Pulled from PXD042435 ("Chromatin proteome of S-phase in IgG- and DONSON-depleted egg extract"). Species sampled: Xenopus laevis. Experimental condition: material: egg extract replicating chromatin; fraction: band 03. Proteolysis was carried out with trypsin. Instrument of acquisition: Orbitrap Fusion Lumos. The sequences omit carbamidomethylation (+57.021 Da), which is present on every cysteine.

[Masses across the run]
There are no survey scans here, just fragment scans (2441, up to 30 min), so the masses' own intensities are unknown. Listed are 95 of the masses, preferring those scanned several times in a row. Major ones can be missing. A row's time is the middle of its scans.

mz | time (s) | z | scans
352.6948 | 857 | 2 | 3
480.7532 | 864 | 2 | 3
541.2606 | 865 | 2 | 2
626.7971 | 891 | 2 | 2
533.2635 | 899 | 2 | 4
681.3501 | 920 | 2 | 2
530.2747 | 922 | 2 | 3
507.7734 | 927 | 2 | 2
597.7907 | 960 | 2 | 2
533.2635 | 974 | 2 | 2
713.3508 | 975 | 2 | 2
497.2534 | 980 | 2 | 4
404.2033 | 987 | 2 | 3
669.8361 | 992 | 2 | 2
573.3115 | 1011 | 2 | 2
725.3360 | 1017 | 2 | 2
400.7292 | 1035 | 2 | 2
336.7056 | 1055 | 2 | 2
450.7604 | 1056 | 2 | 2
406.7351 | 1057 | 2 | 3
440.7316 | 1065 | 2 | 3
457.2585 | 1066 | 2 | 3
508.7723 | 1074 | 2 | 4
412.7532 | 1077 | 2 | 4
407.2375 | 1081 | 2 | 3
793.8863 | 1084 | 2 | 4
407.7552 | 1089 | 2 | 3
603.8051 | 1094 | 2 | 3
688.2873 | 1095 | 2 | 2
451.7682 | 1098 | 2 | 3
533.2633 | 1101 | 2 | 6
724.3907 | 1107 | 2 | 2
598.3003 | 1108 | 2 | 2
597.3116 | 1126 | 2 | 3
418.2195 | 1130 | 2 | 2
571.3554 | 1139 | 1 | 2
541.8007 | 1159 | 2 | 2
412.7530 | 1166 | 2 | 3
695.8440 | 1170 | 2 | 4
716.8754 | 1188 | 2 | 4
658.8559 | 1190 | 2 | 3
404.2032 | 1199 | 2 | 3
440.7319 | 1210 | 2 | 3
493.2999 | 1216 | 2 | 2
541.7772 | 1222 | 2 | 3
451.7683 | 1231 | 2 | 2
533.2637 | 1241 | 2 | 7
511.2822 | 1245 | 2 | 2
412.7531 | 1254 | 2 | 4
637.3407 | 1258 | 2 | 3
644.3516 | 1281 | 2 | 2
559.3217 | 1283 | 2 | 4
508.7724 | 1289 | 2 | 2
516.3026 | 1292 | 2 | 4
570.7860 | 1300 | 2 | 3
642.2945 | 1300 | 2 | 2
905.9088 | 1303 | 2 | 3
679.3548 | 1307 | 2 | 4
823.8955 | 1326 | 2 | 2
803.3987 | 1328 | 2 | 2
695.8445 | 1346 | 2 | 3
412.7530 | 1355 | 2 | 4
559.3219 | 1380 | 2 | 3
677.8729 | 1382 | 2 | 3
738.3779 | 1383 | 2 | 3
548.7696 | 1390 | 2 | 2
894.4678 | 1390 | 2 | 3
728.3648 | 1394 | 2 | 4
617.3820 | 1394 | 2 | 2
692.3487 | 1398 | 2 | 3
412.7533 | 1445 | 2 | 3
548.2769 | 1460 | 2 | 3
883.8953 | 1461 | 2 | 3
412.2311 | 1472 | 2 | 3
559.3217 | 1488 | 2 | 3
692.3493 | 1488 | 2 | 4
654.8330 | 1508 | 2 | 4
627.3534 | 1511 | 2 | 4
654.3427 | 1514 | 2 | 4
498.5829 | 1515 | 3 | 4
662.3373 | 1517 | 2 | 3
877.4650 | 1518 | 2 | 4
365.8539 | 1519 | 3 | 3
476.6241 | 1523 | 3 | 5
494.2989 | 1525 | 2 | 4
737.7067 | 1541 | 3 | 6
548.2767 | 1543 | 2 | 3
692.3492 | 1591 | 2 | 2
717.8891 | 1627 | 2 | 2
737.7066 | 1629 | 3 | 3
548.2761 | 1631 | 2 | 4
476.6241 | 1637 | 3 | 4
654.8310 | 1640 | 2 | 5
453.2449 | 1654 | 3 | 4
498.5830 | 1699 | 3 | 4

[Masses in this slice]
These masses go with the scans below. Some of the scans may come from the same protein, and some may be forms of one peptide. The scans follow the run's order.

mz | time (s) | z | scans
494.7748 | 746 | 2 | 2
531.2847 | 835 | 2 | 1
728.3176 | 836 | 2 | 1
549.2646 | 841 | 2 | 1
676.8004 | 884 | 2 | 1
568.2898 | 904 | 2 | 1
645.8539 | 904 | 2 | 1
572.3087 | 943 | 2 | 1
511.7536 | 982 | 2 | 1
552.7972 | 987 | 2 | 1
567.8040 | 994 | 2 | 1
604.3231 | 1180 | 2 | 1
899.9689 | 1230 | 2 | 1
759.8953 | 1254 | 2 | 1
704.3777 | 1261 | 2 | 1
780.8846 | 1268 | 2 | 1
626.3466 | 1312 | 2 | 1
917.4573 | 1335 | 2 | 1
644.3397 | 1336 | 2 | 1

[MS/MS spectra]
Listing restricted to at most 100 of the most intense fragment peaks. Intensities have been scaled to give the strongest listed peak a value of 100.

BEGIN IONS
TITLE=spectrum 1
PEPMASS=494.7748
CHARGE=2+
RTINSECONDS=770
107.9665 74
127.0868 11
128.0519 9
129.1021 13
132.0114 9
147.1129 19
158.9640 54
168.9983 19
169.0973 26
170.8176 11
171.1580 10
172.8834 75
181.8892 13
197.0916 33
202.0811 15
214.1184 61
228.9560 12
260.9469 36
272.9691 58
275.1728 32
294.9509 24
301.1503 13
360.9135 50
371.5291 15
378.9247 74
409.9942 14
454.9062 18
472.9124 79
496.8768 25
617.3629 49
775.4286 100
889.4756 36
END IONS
Interpreted peaks:
129.1021: y1-H2O
147.1129: y1
197.0916: b2-NH3
214.1184: b2
275.1728: y2
301.1503: b3
617.3629: y5
775.4286: y7
889.4756: y8
Peptide candidates:
- VNSATQLQK (99%)

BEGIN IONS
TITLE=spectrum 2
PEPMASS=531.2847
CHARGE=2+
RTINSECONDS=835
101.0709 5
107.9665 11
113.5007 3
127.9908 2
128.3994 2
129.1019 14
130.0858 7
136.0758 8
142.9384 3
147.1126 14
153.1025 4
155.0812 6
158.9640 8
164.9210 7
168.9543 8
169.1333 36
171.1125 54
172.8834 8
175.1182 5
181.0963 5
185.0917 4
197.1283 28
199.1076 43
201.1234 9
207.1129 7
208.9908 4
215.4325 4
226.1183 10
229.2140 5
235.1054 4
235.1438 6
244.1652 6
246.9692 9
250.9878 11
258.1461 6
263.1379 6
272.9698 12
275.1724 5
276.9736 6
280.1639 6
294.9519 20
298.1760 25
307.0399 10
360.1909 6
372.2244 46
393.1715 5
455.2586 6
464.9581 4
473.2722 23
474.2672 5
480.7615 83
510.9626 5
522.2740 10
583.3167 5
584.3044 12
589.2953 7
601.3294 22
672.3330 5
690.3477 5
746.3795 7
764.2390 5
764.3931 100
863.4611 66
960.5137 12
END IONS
Interpreted peaks:
101.0709: Imm-Q
129.1019: y1-H2O
130.0858: y1-NH3
136.0758: Imm-Y
147.1126: y1
169.1333: internal-PV-CO
171.1125: a2
181.0963: b2-H2O
197.1283: internal-PV
199.1076: b2
226.1183: internal-PQ
235.1438: internal-VY-CO
258.1461: y2-NH3
263.1379: internal-VY
275.1724: y2
280.1639: b3-H2O
298.1760: b3
360.1909: internal-PVY
372.2244: y3
455.2586: y4-H2O
473.2722: y4
480.7615: y8 2+
522.2740: p-H2O 2+
583.3167: y5-H2O
584.3044: y5-NH3
589.2953: b5
601.3294: y5
672.3330: b6-H2O
690.3477: b6
746.3795: y6-H2O
764.3931: y6
863.4611: y7
960.5137: y8
Peptide candidates:
- TPVYQTPQK (99%)

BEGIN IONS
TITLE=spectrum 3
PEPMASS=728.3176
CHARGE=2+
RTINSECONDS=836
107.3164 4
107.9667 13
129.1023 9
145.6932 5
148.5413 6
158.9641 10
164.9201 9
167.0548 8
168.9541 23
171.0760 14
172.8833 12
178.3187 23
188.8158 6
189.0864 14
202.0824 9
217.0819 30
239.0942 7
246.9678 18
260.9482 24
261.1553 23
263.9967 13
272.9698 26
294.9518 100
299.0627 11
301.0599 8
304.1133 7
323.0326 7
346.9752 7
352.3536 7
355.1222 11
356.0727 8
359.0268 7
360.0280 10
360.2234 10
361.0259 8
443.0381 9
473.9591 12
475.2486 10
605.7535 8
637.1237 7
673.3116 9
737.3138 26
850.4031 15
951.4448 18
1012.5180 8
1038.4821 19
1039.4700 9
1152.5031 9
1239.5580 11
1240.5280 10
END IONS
Interpreted peaks:
129.1023: y1-H2O
189.0864: a2
217.0819: b2
261.1553: y2
304.1133: b3
360.2234: y3
475.2486: y4
673.3116: y6-CH4SO
737.3138: y6
850.4031: y7
951.4448: y8
1038.4821: y9
1239.5580: y11
Peptide candidates:
- TDSNSTIDM(+15.99)DVNK (99%)

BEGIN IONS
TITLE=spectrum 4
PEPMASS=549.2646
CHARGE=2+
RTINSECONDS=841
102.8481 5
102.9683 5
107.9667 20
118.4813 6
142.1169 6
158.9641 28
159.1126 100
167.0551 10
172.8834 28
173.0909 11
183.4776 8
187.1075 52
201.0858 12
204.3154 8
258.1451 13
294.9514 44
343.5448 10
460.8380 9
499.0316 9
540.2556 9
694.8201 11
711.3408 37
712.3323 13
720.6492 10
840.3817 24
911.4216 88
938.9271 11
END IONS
Interpreted peaks:
159.1126: a2
173.0909: internal-AE-CO
187.1075: b2
201.0858: internal-AE
258.1451: b3
540.2556: p-H2O 2+
711.3408: y6
840.3817: y7
911.4216: y8
Peptide candidates:
- SVAESSQSFR (75%)

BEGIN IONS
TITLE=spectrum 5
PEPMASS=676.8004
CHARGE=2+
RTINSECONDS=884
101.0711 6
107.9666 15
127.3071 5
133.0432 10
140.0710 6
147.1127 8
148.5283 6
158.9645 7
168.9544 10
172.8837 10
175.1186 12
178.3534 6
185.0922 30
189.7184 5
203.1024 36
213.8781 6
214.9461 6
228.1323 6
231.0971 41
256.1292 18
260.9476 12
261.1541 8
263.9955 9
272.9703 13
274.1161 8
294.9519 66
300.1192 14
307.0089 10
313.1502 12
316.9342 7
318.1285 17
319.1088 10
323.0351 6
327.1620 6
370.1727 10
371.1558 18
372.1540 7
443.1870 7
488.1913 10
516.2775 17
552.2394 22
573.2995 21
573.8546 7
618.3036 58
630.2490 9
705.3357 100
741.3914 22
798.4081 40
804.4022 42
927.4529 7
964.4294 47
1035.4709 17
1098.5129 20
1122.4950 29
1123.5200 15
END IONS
Interpreted peaks:
133.0432: Imm-C(cam)
175.1186: y1
185.0922: internal-SP
203.1024: a2
231.0971: b2
300.1192: b3-H2O
318.1285: b3
319.1088: internal-SAC
371.1558: b4-H2O
618.3036: y5
630.2490: b6-H2O
705.3357: y6
804.4022: y7
964.4294: y8
1035.4709: y9
1122.4950: y10
Peptide candidates:
- TESACVSPSCVR (99%)

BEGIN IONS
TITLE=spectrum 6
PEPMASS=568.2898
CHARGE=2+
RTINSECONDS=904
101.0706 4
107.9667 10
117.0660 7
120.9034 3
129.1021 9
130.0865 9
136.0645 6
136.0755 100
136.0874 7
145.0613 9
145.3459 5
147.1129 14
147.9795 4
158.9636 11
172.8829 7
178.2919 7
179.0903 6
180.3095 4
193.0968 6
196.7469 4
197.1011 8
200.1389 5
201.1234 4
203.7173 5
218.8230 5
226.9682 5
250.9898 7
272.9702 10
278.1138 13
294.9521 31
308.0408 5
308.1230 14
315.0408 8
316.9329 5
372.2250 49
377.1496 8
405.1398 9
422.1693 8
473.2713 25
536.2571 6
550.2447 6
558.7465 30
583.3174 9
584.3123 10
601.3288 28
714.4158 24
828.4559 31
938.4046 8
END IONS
Interpreted peaks:
101.0706: Imm-Q
117.0660: a2
129.1021: y1-H2O
130.0865: y1-NH3
136.0755: Imm-Y
145.0613: b2
147.1129: y1
278.1138: internal-YN
308.1230: b3
372.2250: y3
405.1398: b4-NH3
422.1693: b4
473.2713: y4
583.3174: y5-H2O
584.3123: y5-NH3
601.3288: y5
714.4158: y6
828.4559: y7
Peptide candidates:
- SGYNLQTPQK (99%)

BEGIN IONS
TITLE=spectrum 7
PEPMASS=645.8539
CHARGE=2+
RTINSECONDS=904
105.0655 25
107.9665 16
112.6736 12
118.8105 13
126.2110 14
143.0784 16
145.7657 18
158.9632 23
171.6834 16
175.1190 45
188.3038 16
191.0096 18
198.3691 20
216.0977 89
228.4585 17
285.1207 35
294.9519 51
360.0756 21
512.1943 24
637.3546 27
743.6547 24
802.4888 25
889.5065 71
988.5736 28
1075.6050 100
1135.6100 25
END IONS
Interpreted peaks:
175.1190: y1
216.0977: b2
285.1207: b3-H2O
802.4888: y7
889.5065: y8
988.5736: y9
1075.6050: y10
Peptide candidates:
- SQSVSAVESLKR (90%)

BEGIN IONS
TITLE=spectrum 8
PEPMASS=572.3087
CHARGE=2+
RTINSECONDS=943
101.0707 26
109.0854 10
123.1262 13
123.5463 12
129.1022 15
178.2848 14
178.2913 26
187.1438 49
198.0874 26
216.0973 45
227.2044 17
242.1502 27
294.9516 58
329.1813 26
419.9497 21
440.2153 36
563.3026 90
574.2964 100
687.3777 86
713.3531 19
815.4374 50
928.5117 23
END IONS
Interpreted peaks:
101.0707: a1
198.0874: b2-H2O
216.0973: b2
242.1502: internal-LQ
329.1813: b3
440.2153: b4-NH3
563.3026: p-H2O 2+
574.2964: y5
687.3777: y6
815.4374: y7
928.5117: y8
Peptide candidates:
- QSLQISNTPR (90%)

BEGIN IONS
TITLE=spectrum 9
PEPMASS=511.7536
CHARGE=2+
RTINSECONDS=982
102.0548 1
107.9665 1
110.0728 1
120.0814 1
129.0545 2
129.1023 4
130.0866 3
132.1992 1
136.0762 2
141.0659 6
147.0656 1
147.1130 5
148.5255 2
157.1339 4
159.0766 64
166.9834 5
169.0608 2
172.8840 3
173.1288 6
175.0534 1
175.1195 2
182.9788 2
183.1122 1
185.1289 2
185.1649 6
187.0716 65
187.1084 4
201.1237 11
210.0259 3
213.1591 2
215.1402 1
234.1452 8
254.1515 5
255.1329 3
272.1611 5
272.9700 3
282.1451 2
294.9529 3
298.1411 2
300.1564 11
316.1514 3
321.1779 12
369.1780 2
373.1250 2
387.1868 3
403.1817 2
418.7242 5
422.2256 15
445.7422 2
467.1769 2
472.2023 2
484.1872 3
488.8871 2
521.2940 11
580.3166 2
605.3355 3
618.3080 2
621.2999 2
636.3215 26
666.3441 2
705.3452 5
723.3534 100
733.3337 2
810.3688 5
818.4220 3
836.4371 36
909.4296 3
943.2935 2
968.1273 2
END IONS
Interpreted peaks:
129.1023: y1-H2O
130.0866: y1-NH3
147.1130: y1
157.1339: internal-AL-CO
159.0766: a2
169.0608: b2-H2O
173.1288: internal-LS-CO
183.1122: internal-LS-H2O
185.1289: internal-AL
187.0716: b2
201.1237: internal-LS
234.1452: y2
272.1611: a3
282.1451: b3-H2O
298.1411: internal-LSD-H2O
300.1564: b3
316.1514: internal-LSD
321.1779: y3
369.1780: b4-H2O
387.1868: b4
403.1817: internal-SDVT
418.7242: y8 2+
422.2256: y4
521.2940: y5
618.3080: y6-H2O
636.3215: y6
705.3452: y7-H2O
723.3534: y7
818.4220: y8-H2O
836.4371: y8
Peptide candidates:
- DALSDVTSSK (99%)

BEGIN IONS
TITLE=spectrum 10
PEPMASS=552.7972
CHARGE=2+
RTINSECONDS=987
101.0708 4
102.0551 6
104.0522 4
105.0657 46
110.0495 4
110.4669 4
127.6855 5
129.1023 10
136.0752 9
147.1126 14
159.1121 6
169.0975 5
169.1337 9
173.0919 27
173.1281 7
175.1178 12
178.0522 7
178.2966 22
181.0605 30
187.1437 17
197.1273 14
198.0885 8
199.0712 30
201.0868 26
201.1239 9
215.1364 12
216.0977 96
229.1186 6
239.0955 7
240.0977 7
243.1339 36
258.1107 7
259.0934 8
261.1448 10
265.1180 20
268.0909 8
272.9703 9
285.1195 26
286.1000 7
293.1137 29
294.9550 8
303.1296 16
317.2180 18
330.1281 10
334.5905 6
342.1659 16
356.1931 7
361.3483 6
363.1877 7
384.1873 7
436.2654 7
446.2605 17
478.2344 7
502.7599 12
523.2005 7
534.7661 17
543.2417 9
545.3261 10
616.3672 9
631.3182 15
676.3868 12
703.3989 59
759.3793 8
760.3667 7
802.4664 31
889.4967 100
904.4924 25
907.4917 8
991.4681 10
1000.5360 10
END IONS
Interpreted peaks:
101.0708: Imm-Q
102.0551: Imm-E
129.1023: y1-H2O
147.1126: y1
198.0885: b2-H2O
199.0712: b2-NH3
201.1239: internal-VE-CO
216.0977: b2
229.1186: internal-VE
285.1195: b3-H2O
286.1000: b3-NH3
303.1296: b3
317.2180: y3
384.1873: b4-H2O
446.2605: y4
543.2417: b6-NH3
545.3261: y5
616.3672: y6
703.3989: y7
802.4664: y8
889.4967: y9
1000.5360: y10-NH3
Peptide candidates:
- SQSVSAVEGLK (99%)

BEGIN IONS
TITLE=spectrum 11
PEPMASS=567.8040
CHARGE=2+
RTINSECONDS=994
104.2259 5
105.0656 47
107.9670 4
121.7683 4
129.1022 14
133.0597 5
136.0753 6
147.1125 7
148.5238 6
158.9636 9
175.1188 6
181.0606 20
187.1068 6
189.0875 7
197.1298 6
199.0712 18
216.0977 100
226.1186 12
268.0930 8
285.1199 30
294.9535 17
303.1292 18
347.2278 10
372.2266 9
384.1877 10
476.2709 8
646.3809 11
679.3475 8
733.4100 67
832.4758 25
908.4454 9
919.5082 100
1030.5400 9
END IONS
Against scan 7, the neutral mass is about 156.10 Da lighter. The peaks in common include scan 7's b2. Shifted by that mass: that scan's y7 to 646.3809 (y6 here), y8 to 733.4100 (y7 here), y9 to 832.4758 (y8 here), y10 to 919.5082 (y9 here).
Interpreted peaks:
129.1022: y1-H2O
147.1125: y1
187.1068: internal-SV
199.0712: b2-NH3
216.0977: b2
285.1199: b3-H2O
303.1292: b3
347.2278: y3
384.1877: b4-H2O
476.2709: y4
646.3809: y6
733.4100: y7
832.4758: y8
919.5082: y9
1030.5400: y10-NH3
Peptide candidates:
- SQSVSAVESLK (99%)

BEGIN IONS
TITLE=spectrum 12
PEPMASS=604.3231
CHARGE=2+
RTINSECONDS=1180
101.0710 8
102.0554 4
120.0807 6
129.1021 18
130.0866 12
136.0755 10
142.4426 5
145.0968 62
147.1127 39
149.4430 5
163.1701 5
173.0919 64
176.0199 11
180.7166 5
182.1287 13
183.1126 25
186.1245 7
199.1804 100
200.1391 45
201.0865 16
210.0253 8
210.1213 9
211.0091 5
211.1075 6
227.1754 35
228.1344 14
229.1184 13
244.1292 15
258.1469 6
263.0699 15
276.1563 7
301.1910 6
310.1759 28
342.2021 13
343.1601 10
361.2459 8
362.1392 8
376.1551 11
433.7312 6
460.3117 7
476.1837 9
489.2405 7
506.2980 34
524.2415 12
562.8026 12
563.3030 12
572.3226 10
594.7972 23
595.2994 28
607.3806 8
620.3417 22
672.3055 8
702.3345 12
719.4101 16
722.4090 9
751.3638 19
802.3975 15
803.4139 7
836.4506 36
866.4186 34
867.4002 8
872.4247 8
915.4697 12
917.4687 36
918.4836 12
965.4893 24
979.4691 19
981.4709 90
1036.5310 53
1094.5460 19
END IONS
Interpreted peaks:
129.1021: y1-H2O
130.0866: y1-NH3
136.0755: Imm-Y
147.1127: y1
199.1804: a2
227.1754: b2
310.1759: y2
342.2021: b3
362.1392: internal-DM(+15.99)V
376.1551: internal-LDM(+15.99)
476.1837: internal-DM(+15.99)VN
489.2405: b4
506.2980: y4
572.3226: p-CH4SO 2+
620.3417: y5
719.4101: y6
917.4687: y8-CH4SO
981.4709: y8
1094.5460: y9
Peptide candidates:
- ILDM(+15.99)VNPVYK (99%)

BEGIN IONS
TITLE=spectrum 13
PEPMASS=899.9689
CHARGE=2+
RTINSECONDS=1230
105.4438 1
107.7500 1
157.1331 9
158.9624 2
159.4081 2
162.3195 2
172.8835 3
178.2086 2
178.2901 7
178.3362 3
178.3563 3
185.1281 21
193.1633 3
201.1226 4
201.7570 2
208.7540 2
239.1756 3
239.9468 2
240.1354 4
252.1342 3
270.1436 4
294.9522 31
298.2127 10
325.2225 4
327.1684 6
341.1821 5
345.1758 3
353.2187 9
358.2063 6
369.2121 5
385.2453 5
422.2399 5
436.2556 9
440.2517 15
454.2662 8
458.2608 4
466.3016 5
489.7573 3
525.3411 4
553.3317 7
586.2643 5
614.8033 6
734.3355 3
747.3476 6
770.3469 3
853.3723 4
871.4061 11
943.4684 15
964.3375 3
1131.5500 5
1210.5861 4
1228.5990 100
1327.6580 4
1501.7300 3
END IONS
Interpreted peaks:
157.1331: a2
185.1281: b2
201.1226: internal-LS
298.2127: b3
327.1684: internal-QTP
341.1821: y3-NH3
358.2063: y3
385.2453: b4
454.2662: b5-H2O
553.3317: b6-H2O
586.2643: internal-PVCQT
614.8033: y11 2+
747.3476: y6
943.4684: y8
1131.5500: y10
1210.5861: y11-H2O
1228.5990: y11
1327.6580: y12
1501.7300: y14
Peptide candidates:
- AILSSVPSTPVCQTPNK (99%)

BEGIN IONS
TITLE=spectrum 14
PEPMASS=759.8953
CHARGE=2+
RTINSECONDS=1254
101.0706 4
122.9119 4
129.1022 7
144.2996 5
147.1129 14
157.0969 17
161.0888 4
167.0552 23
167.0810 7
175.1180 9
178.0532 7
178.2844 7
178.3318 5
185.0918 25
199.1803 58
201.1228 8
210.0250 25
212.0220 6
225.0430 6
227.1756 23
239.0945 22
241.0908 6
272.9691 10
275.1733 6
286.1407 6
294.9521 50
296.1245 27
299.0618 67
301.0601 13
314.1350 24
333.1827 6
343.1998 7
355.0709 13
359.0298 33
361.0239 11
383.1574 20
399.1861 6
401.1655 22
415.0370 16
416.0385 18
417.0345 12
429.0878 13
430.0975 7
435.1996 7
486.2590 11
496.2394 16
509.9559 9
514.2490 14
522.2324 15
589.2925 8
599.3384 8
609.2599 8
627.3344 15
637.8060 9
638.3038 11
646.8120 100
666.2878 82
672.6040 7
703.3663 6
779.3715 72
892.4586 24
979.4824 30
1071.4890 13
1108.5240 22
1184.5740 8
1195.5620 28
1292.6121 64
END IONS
Interpreted peaks:
101.0706: Imm-Q
129.1022: y1-H2O
147.1129: y1
157.0969: internal-PS-CO
167.0810: internal-PS-H2O
185.0918: internal-PS
199.1803: a2
201.1228: internal-SI
227.1756: b2
275.1733: y2
296.1245: internal-PSE-H2O
314.1350: internal-PSE
401.1655: internal-PSES
435.1996: y3
514.2490: internal-PSESI
522.2324: y4
599.3384: a6
609.2599: y5
627.3344: b6
637.8060: y12-H2O 2+
638.3038: y12-NH3 2+
646.8120: y12 2+
666.2878: y6
779.3715: y7
892.4586: y8
979.4824: y9
1108.5240: y10
1195.5620: y11
1292.6121: y12
Peptide candidates:
- ILPSESILGSSCQK (99%)

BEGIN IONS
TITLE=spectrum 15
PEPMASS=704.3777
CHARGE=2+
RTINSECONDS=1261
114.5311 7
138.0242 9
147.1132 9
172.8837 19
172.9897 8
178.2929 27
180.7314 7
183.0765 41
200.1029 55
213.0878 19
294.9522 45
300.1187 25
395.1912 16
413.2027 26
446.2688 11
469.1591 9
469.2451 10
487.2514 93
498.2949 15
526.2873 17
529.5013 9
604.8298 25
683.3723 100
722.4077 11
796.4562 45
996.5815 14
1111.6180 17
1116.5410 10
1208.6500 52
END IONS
Interpreted peaks:
147.1132: y1
183.0765: b2-NH3
200.1029: b2
213.0878: internal-PD
300.1187: internal-PDS
413.2027: internal-PDSI
446.2688: y8-H2O 2+
469.2451: y4-H2O
487.2514: y4
526.2873: internal-PDSIL
604.8298: y11 2+
683.3723: y6
796.4562: y7
996.5815: y9
1208.6500: y11
Peptide candidates:
- AQPDSILPVPNEK (99%)

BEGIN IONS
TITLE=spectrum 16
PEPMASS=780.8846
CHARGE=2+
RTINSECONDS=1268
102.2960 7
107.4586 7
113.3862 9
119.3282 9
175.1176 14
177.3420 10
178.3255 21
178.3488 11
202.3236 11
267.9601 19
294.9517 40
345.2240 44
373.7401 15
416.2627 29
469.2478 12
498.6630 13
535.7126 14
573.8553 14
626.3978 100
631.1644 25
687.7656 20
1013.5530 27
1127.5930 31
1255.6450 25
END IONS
Interpreted peaks:
175.1176: y1
345.2240: y3
416.2627: y4
626.3978: y6
1013.5530: y9
1127.5930: y10
1255.6450: y11
Peptide candidates:
- GTM(+15.99)QNCNLPLAGLR (99%)

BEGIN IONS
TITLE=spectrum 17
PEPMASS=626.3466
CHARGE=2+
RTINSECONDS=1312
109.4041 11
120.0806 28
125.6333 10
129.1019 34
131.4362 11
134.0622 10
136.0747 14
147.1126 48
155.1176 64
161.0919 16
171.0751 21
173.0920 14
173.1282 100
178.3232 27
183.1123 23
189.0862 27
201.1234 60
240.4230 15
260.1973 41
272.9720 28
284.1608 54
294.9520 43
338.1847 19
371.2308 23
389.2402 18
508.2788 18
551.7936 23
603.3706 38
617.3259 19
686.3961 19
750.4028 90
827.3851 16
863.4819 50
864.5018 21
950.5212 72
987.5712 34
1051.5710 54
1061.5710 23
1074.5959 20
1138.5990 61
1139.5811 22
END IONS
Interpreted peaks:
129.1019: y1-H2O
147.1126: y1
161.0919: internal-ST-CO
171.0751: internal-ST-H2O
173.1282: a2
183.1123: b2-H2O
189.0862: internal-ST
201.1234: b2
260.1973: y2
284.1608: b3-H2O
371.2308: y3-H2O
389.2402: y3
603.3706: y5
750.4028: y6
863.4819: y7
950.5212: y8
987.5712: y9-CH4SO
1051.5710: y9
1074.5959: y10-CH4SO
1138.5990: y10
Peptide candidates:
- LSTSLM(+15.99)TIELK (99%)

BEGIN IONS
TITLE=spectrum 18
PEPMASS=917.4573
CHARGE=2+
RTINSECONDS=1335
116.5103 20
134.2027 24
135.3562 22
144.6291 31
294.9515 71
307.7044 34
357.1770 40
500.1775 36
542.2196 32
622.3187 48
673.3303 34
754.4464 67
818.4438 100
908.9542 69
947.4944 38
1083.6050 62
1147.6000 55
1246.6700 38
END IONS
Interpreted peaks:
357.1770: b3
500.1775: b4-NH3
622.3187: y5
754.4464: y7-CH4SO
818.4438: y7
947.4944: y8
1083.6050: y10-CH4SO
1147.6000: y10
1246.6700: y11
Peptide candidates:
- QLDCAVSLEPVSM(+15.99)IQK (90%)

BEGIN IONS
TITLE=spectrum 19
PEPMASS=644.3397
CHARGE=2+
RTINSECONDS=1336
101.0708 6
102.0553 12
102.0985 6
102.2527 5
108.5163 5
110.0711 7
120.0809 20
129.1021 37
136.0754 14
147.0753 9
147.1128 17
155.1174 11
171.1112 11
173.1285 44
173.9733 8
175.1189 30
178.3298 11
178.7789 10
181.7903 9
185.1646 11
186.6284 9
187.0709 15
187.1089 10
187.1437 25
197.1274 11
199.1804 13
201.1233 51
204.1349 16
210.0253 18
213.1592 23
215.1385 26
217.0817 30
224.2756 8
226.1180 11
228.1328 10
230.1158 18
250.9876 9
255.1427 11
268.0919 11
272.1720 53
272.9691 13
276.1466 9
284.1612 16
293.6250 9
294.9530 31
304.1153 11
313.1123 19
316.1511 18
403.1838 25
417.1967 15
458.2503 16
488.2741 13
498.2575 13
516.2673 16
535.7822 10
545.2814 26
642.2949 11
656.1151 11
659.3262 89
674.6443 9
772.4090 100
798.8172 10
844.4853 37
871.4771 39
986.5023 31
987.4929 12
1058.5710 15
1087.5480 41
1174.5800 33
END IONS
Interpreted peaks:
173.1285: a2
175.1189: y1
185.1646: internal-VI-CO
201.1233: b2
213.1592: internal-VI
217.0817: internal-TD
228.1328: internal-IN
255.1427: y2-NH3
272.1720: y2
284.1612: b3-H2O
304.1153: internal-STD
316.1511: internal-TDV
403.1838: internal-STDV
417.1967: b4
458.2503: y3
488.2741: a5
498.2575: b5-H2O
516.2673: b5
545.2814: y4
642.2949: y5-NH3
659.3262: y5
772.4090: y6
871.4771: y7
986.5023: y8
1087.5480: y9
1174.5800: y10
Peptide candidates:
- LSTDVINSWPR (99%)

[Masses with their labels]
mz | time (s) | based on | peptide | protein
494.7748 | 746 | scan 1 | VNSATQLQK | a variant or close relative of ticrr
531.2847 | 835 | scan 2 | TPVYQTPQK | ticrr
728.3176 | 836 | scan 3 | TDSNSTIDM(+15.99)DVNK | ticrr
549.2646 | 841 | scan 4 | SVAESSQSFR (uncertain) | ticrr, if the peptide is right
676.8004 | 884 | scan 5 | TESACVSPSCVR | a variant or close relative of ticrr
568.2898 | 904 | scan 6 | SGYNLQTPQK | a variant or close relative of ticrr
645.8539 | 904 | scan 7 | SQSVSAVESLKR | ticrr
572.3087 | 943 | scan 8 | QSLQISNTPR | a variant or close relative of ticrr
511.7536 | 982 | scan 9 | DALSDVTSSK | ticrr
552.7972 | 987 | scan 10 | SQSVSAVEGLK | a variant or close relative of ticrr
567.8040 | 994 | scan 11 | SQSVSAVESLK | ticrr
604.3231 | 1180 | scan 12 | ILDM(+15.99)VNPVYK | ticrr
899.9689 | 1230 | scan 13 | AILSSVPSTPVCQTPNK | ticrr
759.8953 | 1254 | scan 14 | ILPSESILGSSCQK | ticrr
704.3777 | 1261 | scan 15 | AQPDSILPVPNEK | a variant or close relative of ticrr
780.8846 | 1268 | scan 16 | GTM(+15.99)QNCNLPLAGLR | ticrr
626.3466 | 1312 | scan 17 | LSTSLM(+15.99)TIELK | ticrr
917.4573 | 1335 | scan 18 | QLDCAVSLEPVSM(+15.99)IQK | ticrr
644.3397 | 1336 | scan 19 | LSTDVINSWPR | ticrr

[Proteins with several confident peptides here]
- Scans 1, 2, 3, 5, 6, 7, 8, 9, 10, 11, 12, 13, 14, 15, 16, 17, 18 and 19: 18 peptides of Treslin (ticrr, D3IUT5) or of its close relatives. Scan 4 may belong here too.